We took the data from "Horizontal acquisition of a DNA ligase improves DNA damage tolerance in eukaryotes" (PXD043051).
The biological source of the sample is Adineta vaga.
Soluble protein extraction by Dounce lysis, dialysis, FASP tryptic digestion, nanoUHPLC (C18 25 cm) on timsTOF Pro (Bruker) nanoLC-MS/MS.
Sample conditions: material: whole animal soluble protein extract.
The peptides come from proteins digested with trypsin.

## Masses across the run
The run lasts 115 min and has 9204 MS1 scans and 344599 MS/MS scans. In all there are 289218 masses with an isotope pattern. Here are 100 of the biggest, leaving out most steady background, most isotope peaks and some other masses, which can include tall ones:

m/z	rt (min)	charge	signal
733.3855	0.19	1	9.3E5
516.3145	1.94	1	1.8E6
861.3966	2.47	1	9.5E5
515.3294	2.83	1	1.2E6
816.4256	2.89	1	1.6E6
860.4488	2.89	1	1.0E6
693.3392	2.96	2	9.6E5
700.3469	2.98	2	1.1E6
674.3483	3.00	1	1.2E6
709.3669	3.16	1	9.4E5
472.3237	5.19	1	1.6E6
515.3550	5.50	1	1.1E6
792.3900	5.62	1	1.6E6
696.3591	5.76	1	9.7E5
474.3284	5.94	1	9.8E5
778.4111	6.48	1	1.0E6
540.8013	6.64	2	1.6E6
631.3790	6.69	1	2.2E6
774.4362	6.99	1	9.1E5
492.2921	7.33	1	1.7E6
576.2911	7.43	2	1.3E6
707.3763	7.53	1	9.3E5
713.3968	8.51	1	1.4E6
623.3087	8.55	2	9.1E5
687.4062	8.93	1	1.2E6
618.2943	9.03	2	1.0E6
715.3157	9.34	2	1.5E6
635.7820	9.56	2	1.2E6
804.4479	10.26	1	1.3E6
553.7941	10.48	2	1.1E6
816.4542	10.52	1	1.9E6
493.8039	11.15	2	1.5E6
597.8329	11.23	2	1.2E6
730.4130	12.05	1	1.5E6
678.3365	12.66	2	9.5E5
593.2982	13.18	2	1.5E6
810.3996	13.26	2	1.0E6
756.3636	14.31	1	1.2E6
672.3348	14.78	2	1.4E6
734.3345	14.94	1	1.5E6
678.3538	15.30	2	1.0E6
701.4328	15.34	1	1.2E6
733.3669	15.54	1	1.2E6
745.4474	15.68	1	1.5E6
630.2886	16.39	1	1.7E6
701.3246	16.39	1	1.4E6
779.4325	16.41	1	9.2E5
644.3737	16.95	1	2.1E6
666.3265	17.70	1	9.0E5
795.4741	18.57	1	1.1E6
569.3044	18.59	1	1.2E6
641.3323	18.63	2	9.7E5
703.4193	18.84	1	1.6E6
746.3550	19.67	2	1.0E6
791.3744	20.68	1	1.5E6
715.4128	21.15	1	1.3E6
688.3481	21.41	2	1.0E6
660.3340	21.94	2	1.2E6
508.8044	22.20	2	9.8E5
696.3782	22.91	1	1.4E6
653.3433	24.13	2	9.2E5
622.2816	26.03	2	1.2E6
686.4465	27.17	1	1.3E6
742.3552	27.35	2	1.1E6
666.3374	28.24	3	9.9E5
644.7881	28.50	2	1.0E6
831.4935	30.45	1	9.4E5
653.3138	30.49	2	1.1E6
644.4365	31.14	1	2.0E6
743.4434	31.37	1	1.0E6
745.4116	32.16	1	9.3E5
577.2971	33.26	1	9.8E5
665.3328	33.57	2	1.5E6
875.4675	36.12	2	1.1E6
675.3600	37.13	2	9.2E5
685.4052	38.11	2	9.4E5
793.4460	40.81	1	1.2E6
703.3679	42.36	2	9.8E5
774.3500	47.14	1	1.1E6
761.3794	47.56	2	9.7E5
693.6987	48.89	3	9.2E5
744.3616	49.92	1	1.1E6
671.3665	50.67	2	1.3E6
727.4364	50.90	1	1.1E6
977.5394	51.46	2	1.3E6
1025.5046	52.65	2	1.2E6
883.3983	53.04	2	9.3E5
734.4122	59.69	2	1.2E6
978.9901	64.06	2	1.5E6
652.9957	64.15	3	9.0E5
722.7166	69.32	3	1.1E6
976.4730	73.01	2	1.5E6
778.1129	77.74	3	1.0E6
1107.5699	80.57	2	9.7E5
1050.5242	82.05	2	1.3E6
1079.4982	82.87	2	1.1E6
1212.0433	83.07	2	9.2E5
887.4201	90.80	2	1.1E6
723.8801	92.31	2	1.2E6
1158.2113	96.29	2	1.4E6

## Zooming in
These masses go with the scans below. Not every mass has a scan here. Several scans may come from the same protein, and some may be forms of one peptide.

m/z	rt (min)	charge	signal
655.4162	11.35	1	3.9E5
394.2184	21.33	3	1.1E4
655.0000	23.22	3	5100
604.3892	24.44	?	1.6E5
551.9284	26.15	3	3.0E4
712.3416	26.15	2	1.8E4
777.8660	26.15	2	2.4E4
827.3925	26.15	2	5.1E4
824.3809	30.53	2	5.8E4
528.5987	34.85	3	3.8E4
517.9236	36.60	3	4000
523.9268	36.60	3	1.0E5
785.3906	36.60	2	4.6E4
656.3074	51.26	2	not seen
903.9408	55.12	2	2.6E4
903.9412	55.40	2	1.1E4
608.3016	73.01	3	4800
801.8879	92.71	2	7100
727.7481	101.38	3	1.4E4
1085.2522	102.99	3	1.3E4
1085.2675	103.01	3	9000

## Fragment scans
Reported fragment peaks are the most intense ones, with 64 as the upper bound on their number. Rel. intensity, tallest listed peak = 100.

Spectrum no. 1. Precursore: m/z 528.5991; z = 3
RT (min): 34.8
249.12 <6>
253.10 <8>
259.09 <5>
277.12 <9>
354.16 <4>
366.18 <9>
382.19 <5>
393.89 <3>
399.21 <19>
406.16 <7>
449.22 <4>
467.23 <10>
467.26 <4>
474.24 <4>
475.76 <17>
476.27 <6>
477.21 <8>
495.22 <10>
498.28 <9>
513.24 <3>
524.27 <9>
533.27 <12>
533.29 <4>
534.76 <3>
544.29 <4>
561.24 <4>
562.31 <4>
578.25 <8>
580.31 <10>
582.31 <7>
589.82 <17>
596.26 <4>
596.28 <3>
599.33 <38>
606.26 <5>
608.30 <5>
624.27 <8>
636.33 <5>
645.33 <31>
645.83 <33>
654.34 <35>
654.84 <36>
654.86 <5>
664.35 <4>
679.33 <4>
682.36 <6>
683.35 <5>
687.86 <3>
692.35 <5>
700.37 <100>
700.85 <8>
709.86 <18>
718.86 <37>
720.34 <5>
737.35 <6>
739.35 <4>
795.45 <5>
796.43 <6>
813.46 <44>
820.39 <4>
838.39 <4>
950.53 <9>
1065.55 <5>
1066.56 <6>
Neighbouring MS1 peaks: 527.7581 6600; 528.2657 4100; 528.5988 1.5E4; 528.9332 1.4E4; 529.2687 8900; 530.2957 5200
Candidates, best first: unknown

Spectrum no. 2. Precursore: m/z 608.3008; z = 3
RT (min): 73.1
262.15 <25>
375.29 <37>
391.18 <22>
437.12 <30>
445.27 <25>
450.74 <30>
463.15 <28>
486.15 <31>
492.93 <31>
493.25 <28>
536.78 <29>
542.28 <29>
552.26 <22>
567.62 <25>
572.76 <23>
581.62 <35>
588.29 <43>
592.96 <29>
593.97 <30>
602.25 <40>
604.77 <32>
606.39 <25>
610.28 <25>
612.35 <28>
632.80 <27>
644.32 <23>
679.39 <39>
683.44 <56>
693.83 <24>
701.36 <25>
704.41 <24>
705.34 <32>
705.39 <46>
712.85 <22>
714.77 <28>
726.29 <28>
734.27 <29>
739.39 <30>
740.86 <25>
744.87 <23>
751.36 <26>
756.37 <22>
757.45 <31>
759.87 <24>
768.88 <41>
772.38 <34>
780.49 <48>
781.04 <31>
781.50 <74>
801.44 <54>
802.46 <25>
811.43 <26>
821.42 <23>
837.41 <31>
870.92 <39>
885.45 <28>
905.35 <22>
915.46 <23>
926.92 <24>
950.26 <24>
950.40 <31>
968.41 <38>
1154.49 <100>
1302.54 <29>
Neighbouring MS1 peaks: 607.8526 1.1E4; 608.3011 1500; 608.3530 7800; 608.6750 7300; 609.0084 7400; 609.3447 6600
Candidates, best first: no confident match

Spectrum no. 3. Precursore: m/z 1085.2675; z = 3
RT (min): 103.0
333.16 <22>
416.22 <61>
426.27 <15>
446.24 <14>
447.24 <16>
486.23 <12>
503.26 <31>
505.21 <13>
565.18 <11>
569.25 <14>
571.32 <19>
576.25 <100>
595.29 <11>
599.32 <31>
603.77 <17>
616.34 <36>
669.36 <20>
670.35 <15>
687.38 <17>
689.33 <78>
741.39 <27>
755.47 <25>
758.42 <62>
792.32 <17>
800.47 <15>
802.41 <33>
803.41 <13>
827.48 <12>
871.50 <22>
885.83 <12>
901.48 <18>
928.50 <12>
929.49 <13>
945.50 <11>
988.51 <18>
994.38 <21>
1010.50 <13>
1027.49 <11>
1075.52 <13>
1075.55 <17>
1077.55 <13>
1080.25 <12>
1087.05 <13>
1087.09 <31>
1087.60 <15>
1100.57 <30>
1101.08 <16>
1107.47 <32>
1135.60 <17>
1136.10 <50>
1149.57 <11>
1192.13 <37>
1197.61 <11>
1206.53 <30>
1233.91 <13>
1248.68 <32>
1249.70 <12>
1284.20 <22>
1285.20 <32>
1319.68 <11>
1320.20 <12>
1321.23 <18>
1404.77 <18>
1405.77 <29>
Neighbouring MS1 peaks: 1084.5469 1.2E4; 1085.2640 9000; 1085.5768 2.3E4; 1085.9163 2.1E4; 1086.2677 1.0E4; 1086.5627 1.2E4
Candidates, best first:
- AFNLGLAALLAENVYNFGEILQHPVLDALK 70%
- AFNLGLAALLAENVYNFGEILQHPVLDAIK 20%
Leucine and isoleucine cannot be told apart here.
Source protein: 26S proteasome non-ATPase regulatory subunit 13 (JYZ213_LOCUS15892, A0A814GPS1, Adineta steineri)
Peak annotations (first sequence): 333.16 b3, 446.24 b4, 486.23 b5-NH3, 503.26 b5, 599.32 b6-NH3, 616.34 b6, 669.36 b7-H2O, 670.35 b7-NH3, 687.38 b7, 741.39 b8-NH3, 755.47 y7, 758.42 b8, 871.50 b9, 1135.60 y20++, 1192.13 y21++, 1248.68 y22++, 1284.20 y23++, 1404.77 b26++

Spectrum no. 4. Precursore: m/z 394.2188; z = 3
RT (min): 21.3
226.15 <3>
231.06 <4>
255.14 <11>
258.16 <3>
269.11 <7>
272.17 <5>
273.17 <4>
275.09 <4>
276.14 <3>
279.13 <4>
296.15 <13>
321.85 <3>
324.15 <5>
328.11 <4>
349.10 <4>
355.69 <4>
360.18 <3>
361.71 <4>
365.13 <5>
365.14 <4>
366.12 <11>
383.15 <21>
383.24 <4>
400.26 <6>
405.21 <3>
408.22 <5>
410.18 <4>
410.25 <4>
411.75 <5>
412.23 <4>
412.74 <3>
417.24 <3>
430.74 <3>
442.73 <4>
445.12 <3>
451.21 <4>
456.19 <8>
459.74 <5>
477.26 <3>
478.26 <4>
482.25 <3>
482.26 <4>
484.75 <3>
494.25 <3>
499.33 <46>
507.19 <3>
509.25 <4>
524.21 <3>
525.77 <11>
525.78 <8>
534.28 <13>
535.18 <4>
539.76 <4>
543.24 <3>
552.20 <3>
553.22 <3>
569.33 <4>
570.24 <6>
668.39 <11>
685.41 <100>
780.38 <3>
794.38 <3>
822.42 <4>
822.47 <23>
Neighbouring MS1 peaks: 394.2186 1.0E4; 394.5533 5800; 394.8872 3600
Candidates, best first:
- LNMHWVKPR 99%
Source protein: 26S proteasome non-ATPase regulatory subunit 13 (JYZ213_LOCUS15892, A0A814GPS1, Adineta steineri)
Peak annotations: 226.15 int(KP), 255.14 y2-NH3, 269.11 int(MH), 272.17 y2, 296.15 int(HW-CO), 324.15 int(HW), 383.24 y3-NH3, 400.26 y3, 411.75 y6++, 477.26 y7++, 499.33 y4, 525.77 y8-NH3++, 534.28 y8++, 668.39 y5-NH3, 685.41 y5, 822.47 y6

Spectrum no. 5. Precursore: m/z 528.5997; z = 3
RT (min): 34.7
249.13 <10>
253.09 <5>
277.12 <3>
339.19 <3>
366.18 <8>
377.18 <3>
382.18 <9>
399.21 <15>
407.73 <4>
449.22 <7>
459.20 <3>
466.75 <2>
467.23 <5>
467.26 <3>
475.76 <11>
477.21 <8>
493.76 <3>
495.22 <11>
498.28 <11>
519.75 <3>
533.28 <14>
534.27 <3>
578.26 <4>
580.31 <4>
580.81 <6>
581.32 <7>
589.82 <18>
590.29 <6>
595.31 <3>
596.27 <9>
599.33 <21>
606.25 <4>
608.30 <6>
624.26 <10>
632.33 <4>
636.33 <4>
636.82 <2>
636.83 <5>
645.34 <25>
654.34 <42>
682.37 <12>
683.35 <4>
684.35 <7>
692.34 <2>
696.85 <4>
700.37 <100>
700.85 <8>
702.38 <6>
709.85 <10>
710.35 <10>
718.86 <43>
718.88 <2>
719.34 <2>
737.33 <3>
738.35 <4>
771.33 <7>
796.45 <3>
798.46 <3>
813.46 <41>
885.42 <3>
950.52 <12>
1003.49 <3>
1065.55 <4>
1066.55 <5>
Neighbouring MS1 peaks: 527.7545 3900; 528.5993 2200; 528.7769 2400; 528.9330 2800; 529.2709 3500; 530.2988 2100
Candidates, best first: no peptide assigned

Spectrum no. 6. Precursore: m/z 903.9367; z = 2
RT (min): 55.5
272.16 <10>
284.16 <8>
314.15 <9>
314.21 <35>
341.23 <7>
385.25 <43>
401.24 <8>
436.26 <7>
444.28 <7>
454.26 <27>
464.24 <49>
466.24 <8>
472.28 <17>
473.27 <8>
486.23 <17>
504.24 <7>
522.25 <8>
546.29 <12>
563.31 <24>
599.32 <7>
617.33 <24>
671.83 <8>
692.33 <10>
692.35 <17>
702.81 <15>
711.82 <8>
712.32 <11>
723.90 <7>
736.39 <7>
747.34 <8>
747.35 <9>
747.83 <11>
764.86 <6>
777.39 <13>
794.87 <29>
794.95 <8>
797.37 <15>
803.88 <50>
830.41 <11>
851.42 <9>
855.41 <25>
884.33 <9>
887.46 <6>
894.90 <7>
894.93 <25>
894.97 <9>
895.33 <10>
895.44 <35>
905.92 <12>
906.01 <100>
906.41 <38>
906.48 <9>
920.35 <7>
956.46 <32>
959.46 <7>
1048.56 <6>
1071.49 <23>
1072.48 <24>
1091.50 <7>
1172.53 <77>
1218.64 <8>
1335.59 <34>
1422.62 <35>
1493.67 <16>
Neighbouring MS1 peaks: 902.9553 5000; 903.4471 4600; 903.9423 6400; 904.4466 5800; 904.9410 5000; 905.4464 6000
Candidates, best first: no confident match

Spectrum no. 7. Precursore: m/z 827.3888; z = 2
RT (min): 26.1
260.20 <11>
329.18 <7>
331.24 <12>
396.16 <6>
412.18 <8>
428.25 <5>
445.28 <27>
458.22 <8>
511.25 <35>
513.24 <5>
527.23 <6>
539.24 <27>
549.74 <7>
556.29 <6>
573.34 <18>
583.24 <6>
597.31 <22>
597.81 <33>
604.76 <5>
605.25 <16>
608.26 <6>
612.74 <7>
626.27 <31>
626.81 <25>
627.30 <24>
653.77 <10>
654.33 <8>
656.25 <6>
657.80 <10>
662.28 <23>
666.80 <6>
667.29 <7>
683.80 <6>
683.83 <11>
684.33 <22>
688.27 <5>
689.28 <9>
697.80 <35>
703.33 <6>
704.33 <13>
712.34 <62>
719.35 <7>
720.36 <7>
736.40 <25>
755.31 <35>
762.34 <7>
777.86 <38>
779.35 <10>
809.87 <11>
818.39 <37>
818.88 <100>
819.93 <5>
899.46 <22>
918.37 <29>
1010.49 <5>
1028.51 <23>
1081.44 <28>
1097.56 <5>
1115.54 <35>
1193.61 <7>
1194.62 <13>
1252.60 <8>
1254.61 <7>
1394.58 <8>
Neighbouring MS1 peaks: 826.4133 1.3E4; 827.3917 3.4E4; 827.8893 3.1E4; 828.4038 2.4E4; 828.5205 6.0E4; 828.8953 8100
Candidates, best first:
- VMGNHSEYYQNALK 99%
Source protein: 26S proteasome non-ATPase regulatory subunit 13 (JYZ213_LOCUS15892, A0A814GPS1, Adineta steineri)
Peak annotations: 260.20 y2, 331.24 y3, 396.16 int(GNHS), 428.25 y4-NH3, 445.28 y4, 511.25 a5, 539.24 b5, 573.34 y5, 605.25 b10++, 608.26 b6-H2O, 626.27 b6, 626.81 y10++, 653.77 b11-NH3++, 662.28 b11++, 683.83 y11++, 689.28 b12-NH3++, 697.80 b12++, 703.33 y12-H2O++, 712.34 y12++, 736.40 y6, 755.31 b7, 777.86 y13++, 818.39 precursor-H2O++, 818.88 precursor-NH3++, 899.46 y7, 918.37 b8, 1010.49 y8-H2O, 1028.51 y8, 1081.44 b9, 1115.54 y9, 1252.60 y10, 1394.58 b12

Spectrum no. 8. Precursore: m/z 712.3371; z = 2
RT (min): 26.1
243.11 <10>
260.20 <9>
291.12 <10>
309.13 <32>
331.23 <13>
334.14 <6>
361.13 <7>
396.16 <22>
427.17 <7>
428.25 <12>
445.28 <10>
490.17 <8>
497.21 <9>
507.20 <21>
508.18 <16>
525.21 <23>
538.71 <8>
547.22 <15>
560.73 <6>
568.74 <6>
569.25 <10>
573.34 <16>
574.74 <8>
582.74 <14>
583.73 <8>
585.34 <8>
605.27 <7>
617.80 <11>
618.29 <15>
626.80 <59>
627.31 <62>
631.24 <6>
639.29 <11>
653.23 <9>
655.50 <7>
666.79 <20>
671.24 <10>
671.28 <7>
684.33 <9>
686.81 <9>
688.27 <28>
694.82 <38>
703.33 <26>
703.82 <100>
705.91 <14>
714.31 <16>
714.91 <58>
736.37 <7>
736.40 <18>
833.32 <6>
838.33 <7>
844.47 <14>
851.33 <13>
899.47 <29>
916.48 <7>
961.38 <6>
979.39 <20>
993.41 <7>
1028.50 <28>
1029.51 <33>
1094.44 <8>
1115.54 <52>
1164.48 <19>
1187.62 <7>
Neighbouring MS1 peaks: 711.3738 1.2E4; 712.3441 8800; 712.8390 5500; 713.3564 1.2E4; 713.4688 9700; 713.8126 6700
Relative to scan 7, this peptide measures about 230.10 Da lighter. The two peak together, so the shorter may have broken off the longer in the ion source. Shared peaks include scan 7's y3, y4, y5, y6, y7, y8, y9 and y10++. Moved by the same mass, divided by the ion's charge: that scan's b6 to 396.16 (b4 here), b7 to 525.21 (b5 here), b8 to 688.27 (b6 here), b9 to 851.33 (b7 here), b11++ to 547.22 (b9++ here).
Candidates, best first:
- GNHSEYYQNALK 99%
Source protein: 26S proteasome non-ATPase regulatory subunit 13 (JYZ213_LOCUS15892, A0A814GPS1, Adineta steineri)
Peak annotations: 243.11 int(QN), 260.20 y2, 291.12 b3-H2O, 309.13 b3, 331.23 y3, 396.16 b4, 428.25 y4-NH3, 445.28 y4, 507.20 b5-H2O, 508.18 b5-NH3, 525.21 b5, 538.71 b9-NH3++, 547.22 b9++, 573.34 y5, 582.74 b10++, 617.80 y10-H2O++, 618.29 y10-NH3++, 626.80 y10++, 627.31 y10++ isotope, 671.24 b6-NH3, 688.27 b6, 703.33 precursor-H2O++, 703.82 precursor-NH3++, 736.40 y6, 833.32 b7-H2O, 851.33 b7, 899.47 y7, 961.38 b8-H2O, 979.39 b8, 1028.50 y8, 1029.51 y8 isotope, 1115.54 y9, 1164.48 b10

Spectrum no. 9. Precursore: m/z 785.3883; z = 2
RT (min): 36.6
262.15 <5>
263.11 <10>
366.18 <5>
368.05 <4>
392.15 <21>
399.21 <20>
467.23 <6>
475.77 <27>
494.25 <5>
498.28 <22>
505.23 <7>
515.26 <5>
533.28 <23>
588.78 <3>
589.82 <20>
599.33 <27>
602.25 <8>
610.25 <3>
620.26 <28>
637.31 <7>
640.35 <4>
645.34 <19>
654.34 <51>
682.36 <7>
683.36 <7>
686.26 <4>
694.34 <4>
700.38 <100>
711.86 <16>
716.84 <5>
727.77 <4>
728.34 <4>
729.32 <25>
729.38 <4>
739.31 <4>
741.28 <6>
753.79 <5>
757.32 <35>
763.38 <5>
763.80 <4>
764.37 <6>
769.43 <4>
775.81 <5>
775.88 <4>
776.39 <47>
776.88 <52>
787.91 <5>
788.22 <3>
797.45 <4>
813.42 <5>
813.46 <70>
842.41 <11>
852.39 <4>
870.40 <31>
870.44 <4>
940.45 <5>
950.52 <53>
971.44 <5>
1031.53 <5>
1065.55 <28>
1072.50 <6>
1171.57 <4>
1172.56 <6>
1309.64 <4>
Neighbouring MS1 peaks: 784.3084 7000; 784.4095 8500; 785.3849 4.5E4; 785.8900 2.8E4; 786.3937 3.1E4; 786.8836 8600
Candidates, best first:
- FDELDHLTTVHSR 50%
- FDEIDHLTTVHSR 50%
Leucine and isoleucine cannot be told apart here.
Source protein: 26S proteasome non-ATPase regulatory subunit 13 (JYZ213_LOCUS15892, A0A814GPS1, Adineta steineri)
Peak annotations (first sequence): 263.11 b2, 366.18 int(LDH), 392.15 b3, 399.21 y3, 467.23 int(DHLT), 475.77 y8++, 498.28 y4, 505.23 b4, 533.28 y9++, 589.82 y10++, 599.33 y5, 602.25 b5-H2O, 620.26 b5, 645.34 y11-H2O++, 654.34 y11++, 682.36 y6-H2O, 700.38 y6, 711.86 y12++, 729.32 a6, 739.31 b6-H2O, 757.32 b6, 776.39 precursor-H2O++, 776.88 precursor-NH3++, 813.46 y7, 842.41 a7, 852.39 b7-H2O, 870.40 b7, 950.52 y8, 971.44 b8, 1065.55 y9, 1072.50 b9, 1171.57 b10

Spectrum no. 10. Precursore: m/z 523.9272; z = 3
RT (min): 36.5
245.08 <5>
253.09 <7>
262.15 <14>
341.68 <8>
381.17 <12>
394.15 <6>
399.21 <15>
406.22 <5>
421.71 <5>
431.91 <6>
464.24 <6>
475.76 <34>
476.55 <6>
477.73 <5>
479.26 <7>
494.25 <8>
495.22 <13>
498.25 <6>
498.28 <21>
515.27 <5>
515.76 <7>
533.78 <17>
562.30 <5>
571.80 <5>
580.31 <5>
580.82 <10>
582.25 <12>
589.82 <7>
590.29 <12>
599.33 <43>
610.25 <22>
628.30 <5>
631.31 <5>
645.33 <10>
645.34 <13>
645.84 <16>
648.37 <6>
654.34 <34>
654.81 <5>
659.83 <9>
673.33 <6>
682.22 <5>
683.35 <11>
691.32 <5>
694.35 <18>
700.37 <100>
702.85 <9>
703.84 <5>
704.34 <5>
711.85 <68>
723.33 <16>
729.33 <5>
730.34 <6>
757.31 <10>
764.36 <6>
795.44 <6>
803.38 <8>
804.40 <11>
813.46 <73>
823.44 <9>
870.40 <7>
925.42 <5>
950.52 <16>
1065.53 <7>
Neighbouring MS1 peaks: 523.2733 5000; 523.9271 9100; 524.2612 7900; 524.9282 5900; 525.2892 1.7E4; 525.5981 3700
Candidates, best first:
- FDELDHLTTVHSR 50%
- FDEIDHLTTVHSR 50%
Leucine and isoleucine cannot be told apart here.
Source protein: 26S proteasome non-ATPase regulatory subunit 13 (JYZ213_LOCUS15892, A0A814GPS1, Adineta steineri)
Peak annotations (first sequence): 245.08 int(DE), 253.09 int(DH), 262.15 y2, 341.68 y6-H2O++, 399.21 y3, 475.76 y8++, 479.26 int(LDHL), 495.22 int(ELDH), 498.28 y4, 580.82 y10-H2O++, 589.82 y10++, 599.33 y5, 645.33 y11-H2O++, 654.34 y11++, 654.81 b11++, 683.35 y6-NH3, 700.37 y6, 702.85 y12-H2O++, 711.85 y12++, 757.31 b6, 795.44 y7-H2O, 813.46 y7, 870.40 b7, 950.52 y8, 1065.53 y9

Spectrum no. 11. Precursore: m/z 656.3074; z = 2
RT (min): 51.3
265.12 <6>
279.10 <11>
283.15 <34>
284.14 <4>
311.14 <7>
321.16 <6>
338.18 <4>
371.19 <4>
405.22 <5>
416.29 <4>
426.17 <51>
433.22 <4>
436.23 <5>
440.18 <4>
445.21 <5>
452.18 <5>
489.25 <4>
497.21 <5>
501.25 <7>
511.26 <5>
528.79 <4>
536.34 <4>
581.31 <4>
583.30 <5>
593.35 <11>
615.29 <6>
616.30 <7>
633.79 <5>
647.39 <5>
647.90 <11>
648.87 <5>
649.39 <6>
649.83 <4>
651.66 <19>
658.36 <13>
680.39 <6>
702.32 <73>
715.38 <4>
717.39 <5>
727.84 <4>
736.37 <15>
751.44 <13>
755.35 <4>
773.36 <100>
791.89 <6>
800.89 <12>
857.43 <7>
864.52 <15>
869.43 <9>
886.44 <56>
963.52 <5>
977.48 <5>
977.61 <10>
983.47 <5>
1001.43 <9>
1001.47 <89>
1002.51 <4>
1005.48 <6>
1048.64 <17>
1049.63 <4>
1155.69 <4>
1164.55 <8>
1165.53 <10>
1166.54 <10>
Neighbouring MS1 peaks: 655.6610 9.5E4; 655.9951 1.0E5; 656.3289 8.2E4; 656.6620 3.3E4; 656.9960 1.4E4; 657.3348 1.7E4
Candidates, best first:
- FYDLASNYYR 99%
Source protein: 26S proteasome non-ATPase regulatory subunit 13 (JYZ213_LOCUS15892, A0A814GPS1, Adineta steineri)
Peak annotations: 279.10 int(YD), 283.15 a2, 311.14 b2, 321.16 y2-NH3, 338.18 y2, 426.17 b3, 501.25 y3, 615.29 y4, 702.32 y5, 755.35 y6-H2O, 773.36 y6, 886.44 y7, 983.47 y8-H2O, 1001.47 y8

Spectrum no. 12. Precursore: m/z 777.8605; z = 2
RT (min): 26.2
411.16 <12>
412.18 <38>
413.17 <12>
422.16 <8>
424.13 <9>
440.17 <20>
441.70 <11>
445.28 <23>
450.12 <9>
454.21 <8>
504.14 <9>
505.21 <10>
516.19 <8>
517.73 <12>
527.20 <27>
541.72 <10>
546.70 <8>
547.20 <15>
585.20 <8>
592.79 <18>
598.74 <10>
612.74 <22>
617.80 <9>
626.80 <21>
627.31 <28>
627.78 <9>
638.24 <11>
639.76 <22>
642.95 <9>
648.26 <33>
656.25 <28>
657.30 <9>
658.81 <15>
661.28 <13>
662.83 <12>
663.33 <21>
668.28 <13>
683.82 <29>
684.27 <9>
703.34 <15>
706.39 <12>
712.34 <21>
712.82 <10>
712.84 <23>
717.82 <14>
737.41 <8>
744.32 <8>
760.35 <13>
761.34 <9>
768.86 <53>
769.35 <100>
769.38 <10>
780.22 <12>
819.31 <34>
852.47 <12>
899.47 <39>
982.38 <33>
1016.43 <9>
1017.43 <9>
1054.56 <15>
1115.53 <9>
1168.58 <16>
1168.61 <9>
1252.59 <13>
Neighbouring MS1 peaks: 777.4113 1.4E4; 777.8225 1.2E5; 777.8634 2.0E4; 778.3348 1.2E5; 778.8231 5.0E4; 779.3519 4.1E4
Against scan 7, this peptide measures about 99.06 Da lighter. The two peak together, so the shorter may have broken off the longer in the ion source. Recurring here: that scan's y4, y7, y9, y10, y10++, y11++ and y12++. Moved by the same mass, divided by the ion's charge: scan 7's b6 to 527.20 (b5 here), b7 to 656.25 (b6 here), b8 to 819.31 (b7 here), b9 to 982.38 (b8 here), b11++ to 612.74 (b10++ here).
Candidates, best first:
- MGNHSEYYQNALK 99%
Source protein: 26S proteasome non-ATPase regulatory subunit 13 (JYZ213_LOCUS15892, A0A814GPS1, Adineta steineri)
Peak annotations: 412.18 a4, 422.16 b4-H2O, 440.17 b4, 445.28 y4, 527.20 b5, 547.20 b9-NH3++, 612.74 b10++, 617.80 y10-H2O++, 626.80 y10++, 627.31 y10++ isotope, 638.24 b6-H2O, 648.26 b11++, 656.25 b6, 683.82 y11++, 703.34 y12-H2O++, 712.34 y12++, 712.84 y12++ isotope, 768.86 precursor-H2O++, 769.35 precursor-NH3++, 819.31 b7, 899.47 y7, 982.38 b8, 1115.53 y9, 1252.59 y10

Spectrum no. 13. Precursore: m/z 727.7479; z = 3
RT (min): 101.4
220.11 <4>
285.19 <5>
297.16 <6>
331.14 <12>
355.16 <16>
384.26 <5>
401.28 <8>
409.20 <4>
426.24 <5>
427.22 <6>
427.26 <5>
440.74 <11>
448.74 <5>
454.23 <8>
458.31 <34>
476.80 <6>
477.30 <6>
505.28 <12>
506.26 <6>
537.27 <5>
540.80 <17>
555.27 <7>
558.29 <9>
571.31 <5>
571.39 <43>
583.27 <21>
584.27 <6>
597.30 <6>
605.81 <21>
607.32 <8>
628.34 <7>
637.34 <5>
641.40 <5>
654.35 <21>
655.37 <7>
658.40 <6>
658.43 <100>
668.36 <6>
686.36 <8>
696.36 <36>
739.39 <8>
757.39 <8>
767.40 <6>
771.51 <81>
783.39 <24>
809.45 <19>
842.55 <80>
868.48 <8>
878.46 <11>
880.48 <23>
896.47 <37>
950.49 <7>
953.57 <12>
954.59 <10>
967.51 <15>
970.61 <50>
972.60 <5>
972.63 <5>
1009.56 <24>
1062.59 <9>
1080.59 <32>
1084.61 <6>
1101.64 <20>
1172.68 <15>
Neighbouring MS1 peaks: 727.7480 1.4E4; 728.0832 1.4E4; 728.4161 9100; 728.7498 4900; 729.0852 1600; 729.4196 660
Candidates, best first:
- LS[Dehydrated]VDQIELLAM[Oxidation]QALSLGLIR 15%
- LSVD[Dehydrated]QIELLAM[Oxidation]QALSLGLIR 10%
- LSVDQIE[Dehydrated]LLAM[Oxidation]QALSLGLIR 10%
The site of the modification is ambiguous.
Source protein: 26S proteasome non-ATPase regulatory subunit 13 (JYZ213_LOCUS15892, A0A814GPS1, Adineta steineri), if the peptide is right
Peak annotations (first sequence): 384.26 y3-NH3, 401.28 y3, 458.31 y4, 476.80 y9-H2O++, 477.30 y9-NH3++, 571.39 y5, 641.40 y6-NH3, 658.43 y6, 739.39 a7, 767.40 b7, 771.51 y7, 842.55 y8, 880.48 b8, 953.57 y9-NH3, 970.61 y9

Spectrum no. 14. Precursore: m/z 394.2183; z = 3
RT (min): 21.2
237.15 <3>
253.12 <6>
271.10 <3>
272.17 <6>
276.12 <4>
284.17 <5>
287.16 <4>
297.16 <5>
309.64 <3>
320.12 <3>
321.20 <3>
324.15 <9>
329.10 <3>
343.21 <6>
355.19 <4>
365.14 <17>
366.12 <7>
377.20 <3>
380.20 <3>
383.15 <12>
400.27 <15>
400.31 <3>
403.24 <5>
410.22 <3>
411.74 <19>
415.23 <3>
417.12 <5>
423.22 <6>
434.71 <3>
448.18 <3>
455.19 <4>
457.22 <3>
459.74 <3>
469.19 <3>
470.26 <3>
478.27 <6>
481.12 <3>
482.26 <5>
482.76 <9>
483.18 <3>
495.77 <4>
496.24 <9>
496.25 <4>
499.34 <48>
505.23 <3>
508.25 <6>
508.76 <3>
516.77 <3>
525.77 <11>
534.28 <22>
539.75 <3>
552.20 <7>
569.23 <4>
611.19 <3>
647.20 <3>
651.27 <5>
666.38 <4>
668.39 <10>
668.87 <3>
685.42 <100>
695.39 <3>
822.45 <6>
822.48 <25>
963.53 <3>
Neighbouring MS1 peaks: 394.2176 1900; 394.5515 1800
The same precursor as scan 4 and at about the same time. Shared peaks include that scan's y2, y3, y4, y5, y6, y6++ and y8++.
Candidates, best first:
- LNMHWVKPR 99%
Source protein: 26S proteasome non-ATPase regulatory subunit 13 (JYZ213_LOCUS15892, A0A814GPS1, Adineta steineri)
Peak annotations: 272.17 y2, 324.15 int(HW), 343.21 y5++, 383.15 int(NMH), 400.27 y3, 411.74 y6++, 423.22 int(HWV), 496.24 b4, 499.34 y4, 525.77 y8-NH3++, 534.28 y8++, 569.23 int(NMHW), 668.39 y5-NH3, 685.42 y5, 822.48 y6

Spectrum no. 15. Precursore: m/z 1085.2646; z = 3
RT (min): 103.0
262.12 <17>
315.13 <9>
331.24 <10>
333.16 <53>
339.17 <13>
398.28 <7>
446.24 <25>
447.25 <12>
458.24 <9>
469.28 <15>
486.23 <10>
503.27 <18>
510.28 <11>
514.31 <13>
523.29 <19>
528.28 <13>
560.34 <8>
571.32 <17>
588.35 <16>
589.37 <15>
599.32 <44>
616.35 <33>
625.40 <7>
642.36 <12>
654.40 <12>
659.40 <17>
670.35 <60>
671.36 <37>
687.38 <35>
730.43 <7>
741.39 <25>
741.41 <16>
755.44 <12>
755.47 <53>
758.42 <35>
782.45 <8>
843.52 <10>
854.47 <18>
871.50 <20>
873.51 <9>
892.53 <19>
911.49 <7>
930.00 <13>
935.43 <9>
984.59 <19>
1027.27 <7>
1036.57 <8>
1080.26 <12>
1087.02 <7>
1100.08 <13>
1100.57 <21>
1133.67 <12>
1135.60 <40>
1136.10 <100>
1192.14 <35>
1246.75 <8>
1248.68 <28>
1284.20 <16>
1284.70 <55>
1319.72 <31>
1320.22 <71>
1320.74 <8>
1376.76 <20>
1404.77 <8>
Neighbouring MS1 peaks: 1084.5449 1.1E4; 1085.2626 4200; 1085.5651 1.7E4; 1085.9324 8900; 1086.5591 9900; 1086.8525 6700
Candidates, best first:
- AFNLGLAALLAENVYNFGEILQHPVLDALK 80%
- AFNLGLAALLAENVYNFGEILQHPVLDAIK 20%
Leucine and isoleucine cannot be told apart here.
Source protein: 26S proteasome non-ATPase regulatory subunit 13 (JYZ213_LOCUS15892, A0A814GPS1, Adineta steineri)
Peak annotations (first sequence): 262.12 int(FN), 315.13 int(AEN), 331.24 y3, 333.16 b3, 446.24 b4, 486.23 b5-NH3, 503.27 b5, 588.35 a6, 599.32 b6-NH3, 616.35 b6, 687.38 b7, 730.43 a8, 741.39 b8-NH3, 755.47 y7, 758.42 b8, 843.52 a9, 854.47 b9-NH3, 871.50 b9, 892.53 y8, 984.59 b10, 1100.08 y19++, 1133.67 y10, 1135.60 y20++, 1136.10 y20++ isotope, 1192.14 y21++, 1246.75 y11, 1248.68 y22++, 1284.20 y23++, 1319.72 y24++, 1320.22 y24++ isotope, 1404.77 b26++

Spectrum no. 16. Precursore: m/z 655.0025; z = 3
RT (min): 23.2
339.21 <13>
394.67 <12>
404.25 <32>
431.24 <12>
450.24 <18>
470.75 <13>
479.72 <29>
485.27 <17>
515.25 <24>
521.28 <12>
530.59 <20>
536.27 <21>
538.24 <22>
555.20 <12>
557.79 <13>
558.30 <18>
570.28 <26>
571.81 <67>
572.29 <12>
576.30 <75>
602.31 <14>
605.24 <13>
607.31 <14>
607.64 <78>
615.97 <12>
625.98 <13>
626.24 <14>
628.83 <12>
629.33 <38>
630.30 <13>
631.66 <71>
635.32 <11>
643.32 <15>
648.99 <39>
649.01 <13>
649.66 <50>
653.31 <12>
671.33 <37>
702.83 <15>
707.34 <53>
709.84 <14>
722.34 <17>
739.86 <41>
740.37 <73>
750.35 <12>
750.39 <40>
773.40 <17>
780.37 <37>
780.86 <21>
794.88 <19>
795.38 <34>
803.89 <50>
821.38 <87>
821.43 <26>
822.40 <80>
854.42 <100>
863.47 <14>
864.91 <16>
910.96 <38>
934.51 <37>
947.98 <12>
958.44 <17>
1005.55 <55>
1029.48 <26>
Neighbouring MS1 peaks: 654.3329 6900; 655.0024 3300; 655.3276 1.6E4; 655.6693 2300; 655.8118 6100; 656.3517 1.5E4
Candidates, best first:
- AALTQHQAIAHNMGDVSAK 99%
Source protein: Uncharacterized protein (BJG266_LOCUS1483, A0A814NNH5, Adineta steineri)
Peak annotations: 339.21 b4-H2O, 404.25 y4, 479.72 y9++, 485.27 b5, 515.25 y10++, 571.81 b11++, 576.30 y6, 607.31 y12++, 607.64 y17+++, 628.83 b12++, 648.99 precursor-H2O+++, 671.33 y13++, 707.34 y7, 739.86 y14++, 740.37 y14++ isotope, 750.39 b7, 780.37 b15++, 794.88 y15-H2O++, 795.38 y15-NH3++, 803.89 y15++, 821.38 y8, 821.43 b8, 854.42 y16++, 864.91 b17-NH3++, 910.96 y17++, 934.51 b9, 958.44 y9, 1005.55 b10, 1029.48 y10

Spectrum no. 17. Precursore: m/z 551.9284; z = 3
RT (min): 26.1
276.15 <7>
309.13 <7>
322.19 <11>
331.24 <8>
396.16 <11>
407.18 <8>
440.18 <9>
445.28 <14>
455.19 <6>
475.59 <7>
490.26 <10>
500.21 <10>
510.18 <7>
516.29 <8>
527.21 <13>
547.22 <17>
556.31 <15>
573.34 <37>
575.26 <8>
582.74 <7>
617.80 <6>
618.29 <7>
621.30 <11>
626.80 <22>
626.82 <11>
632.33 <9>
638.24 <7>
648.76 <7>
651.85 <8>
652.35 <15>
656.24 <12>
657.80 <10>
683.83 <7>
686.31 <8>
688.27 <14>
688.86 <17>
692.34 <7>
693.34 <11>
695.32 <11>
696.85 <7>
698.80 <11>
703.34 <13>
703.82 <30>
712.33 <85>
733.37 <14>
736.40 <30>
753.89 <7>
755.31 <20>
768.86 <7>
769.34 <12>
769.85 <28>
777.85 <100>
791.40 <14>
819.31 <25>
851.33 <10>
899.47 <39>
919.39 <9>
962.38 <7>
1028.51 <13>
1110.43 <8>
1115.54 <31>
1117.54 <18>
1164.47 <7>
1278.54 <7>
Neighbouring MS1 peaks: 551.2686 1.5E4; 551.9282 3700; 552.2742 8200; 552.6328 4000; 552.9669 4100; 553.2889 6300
The same neutral mass as scan 7, at another charge and at about the same time. Recurring here: that scan's y6, y7, y8, y9, y10++, y11++, y12++ and y13++.
Candidates, best first:
- VMGNHSEYYQNALK 99%
Source protein: 26S proteasome non-ATPase regulatory subunit 13 (JYZ213_LOCUS15892, A0A814GPS1, Adineta steineri)
Peak annotations: 309.13 int(GNH), 331.24 y3, 396.16 int(GNHS), 445.28 y4, 455.19 int(YYQ), 556.31 y5-NH3, 573.34 y5, 617.80 y10-H2O++, 618.29 y10-NH3++, 626.80 y10++, 683.83 y11++, 703.34 y12-H2O++, 703.82 y12-NH3++, 712.33 y12++, 736.40 y6, 755.31 b7, 768.86 y13-H2O++, 769.34 y13-NH3++, 777.85 y13++, 899.47 y7, 1028.51 y8, 1115.54 y9

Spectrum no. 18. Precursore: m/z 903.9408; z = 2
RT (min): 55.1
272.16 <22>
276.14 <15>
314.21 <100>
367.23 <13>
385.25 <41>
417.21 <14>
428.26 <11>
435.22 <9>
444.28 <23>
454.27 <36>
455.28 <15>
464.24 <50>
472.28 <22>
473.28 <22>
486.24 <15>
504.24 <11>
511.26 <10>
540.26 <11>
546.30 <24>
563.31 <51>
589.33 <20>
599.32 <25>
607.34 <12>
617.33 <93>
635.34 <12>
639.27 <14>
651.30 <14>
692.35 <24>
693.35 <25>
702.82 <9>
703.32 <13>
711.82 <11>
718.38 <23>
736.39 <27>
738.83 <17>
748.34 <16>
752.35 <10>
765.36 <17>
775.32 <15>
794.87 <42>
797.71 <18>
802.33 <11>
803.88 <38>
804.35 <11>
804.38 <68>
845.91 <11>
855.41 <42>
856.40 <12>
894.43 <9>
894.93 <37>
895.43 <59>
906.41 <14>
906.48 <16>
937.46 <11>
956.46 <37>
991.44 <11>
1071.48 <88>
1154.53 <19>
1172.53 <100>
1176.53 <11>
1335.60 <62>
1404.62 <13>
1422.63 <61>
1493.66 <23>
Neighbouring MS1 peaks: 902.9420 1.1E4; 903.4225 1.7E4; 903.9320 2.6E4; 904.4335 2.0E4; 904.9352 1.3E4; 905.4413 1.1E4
Candidates, best first: unassigned

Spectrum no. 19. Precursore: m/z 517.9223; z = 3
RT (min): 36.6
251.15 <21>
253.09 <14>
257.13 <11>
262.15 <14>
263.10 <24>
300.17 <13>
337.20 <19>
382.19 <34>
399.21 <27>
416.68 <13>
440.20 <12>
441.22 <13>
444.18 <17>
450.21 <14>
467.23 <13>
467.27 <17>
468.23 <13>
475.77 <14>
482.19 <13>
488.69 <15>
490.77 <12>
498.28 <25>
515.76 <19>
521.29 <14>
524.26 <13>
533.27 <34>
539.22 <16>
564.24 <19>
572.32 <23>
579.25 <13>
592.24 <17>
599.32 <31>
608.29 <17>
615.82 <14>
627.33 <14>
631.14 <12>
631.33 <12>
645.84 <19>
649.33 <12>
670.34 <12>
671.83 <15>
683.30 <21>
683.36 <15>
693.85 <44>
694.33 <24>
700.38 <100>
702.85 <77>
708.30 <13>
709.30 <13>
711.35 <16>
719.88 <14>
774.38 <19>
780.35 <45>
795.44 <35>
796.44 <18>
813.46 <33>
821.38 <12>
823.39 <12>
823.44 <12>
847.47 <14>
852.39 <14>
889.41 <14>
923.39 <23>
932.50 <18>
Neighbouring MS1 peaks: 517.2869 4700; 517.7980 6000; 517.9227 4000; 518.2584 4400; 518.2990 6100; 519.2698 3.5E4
Candidates, best first: no reliable match

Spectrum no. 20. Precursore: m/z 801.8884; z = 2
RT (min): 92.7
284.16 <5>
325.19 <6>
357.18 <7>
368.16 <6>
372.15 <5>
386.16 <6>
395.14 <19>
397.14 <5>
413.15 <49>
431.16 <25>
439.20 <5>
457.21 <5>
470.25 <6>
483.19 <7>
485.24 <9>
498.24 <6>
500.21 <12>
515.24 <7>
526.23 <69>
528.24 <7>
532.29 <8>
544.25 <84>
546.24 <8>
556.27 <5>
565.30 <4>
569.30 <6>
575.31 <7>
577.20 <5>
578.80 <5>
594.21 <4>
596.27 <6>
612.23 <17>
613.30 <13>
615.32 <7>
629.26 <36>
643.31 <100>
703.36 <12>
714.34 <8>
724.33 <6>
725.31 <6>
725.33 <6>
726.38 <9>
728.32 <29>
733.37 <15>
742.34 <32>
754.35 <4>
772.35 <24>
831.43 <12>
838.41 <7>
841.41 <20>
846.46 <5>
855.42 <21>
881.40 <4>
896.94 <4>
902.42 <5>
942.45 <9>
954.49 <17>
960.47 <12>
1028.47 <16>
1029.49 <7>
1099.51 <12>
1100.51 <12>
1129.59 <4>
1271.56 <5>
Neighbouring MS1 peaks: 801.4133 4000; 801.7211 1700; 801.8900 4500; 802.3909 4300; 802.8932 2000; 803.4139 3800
Candidates, best first:
- [Gln->pyro-Glu]-QMSTLVEQQAGDILS 99%
Source protein: 26S proteasome non-ATPase regulatory subunit 13 (JYZ213_LOCUS15892, A0A814GPS1, Adineta steineri)
Peak annotations: 357.18 int(VEQ), 372.15 int(QAGD), 413.15 b4-H2O, 431.16 b4, 457.21 int(EQQA), 485.24 int(VEQQ), 526.23 b5-H2O, 544.25 b5, 575.31 y6, 615.32 a6, 643.31 b6, 703.36 y7, 754.35 b7-H2O, 772.35 b7, 831.43 y8, 942.45 y9-H2O, 960.47 y9, 1028.47 b9, 1099.51 b10, 1100.51 b10 isotope, 1271.56 b12

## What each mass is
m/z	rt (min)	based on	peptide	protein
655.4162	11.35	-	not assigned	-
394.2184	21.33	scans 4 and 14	LNMHWVKPR	26S proteasome non-ATPase regulatory subunit 13 (A0A814GPS1)
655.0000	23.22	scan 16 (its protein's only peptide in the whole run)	AALTQHQAIAHNMGDVSAK	Uncharacterized protein (A0A814NNH5) (rests on one peptide)
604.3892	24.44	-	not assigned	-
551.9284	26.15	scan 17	VMGNHSEYYQNALK	26S proteasome non-ATPase regulatory subunit 13 (A0A814GPS1)
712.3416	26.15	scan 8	GNHSEYYQNALK	26S proteasome non-ATPase regulatory subunit 13 (A0A814GPS1)
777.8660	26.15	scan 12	MGNHSEYYQNALK	26S proteasome non-ATPase regulatory subunit 13 (A0A814GPS1)
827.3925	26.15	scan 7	VMGNHSEYYQNALK	26S proteasome non-ATPase regulatory subunit 13 (A0A814GPS1)
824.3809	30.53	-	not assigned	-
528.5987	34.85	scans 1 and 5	not assigned	-
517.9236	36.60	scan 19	not assigned	-
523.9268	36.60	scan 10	FDELDHLTTVHSR (I or L uncertain)	26S proteasome non-ATPase regulatory subunit 13 (A0A814GPS1)
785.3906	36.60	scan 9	FDELDHLTTVHSR (I or L uncertain)	26S proteasome non-ATPase regulatory subunit 13 (A0A814GPS1)
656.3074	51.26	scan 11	FYDLASNYYR	26S proteasome non-ATPase regulatory subunit 13 (A0A814GPS1)
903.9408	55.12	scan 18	not assigned	-
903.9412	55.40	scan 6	not assigned	-
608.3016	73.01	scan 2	not assigned	-
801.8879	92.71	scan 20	[Gln->pyro-Glu]-QMSTLVEQQAGDILS	26S proteasome non-ATPase regulatory subunit 13 (A0A814GPS1)
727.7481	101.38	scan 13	LS[Dehydrated]VDQIELLAM[Oxidation]QALSLGLIR (only a guess)	26S proteasome non-ATPase regulatory subunit 13 (A0A814GPS1), if the peptide is right
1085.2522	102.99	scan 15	AFNLGLAALLAENVYNFGEILQHPVLDALK (I or L uncertain)	26S proteasome non-ATPase regulatory subunit 13 (A0A814GPS1)
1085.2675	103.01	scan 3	AFNLGLAALLAENVYNFGEILQHPVLDALK (I or L uncertain)	26S proteasome non-ATPase regulatory subunit 13 (A0A814GPS1)

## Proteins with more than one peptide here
- Scans 3, 4, 7, 8, 9, 10, 11, 12, 14, 15, 17 and 20: 8 peptides of 26S proteasome non-ATPase regulatory subunit 13 (JYZ213_LOCUS15892, A0A814GPS1, Adineta steineri). These scans cover residues 177-213, 232-261, 365-373 and 396-410 of its 410 residues. Scan 13 may belong here too.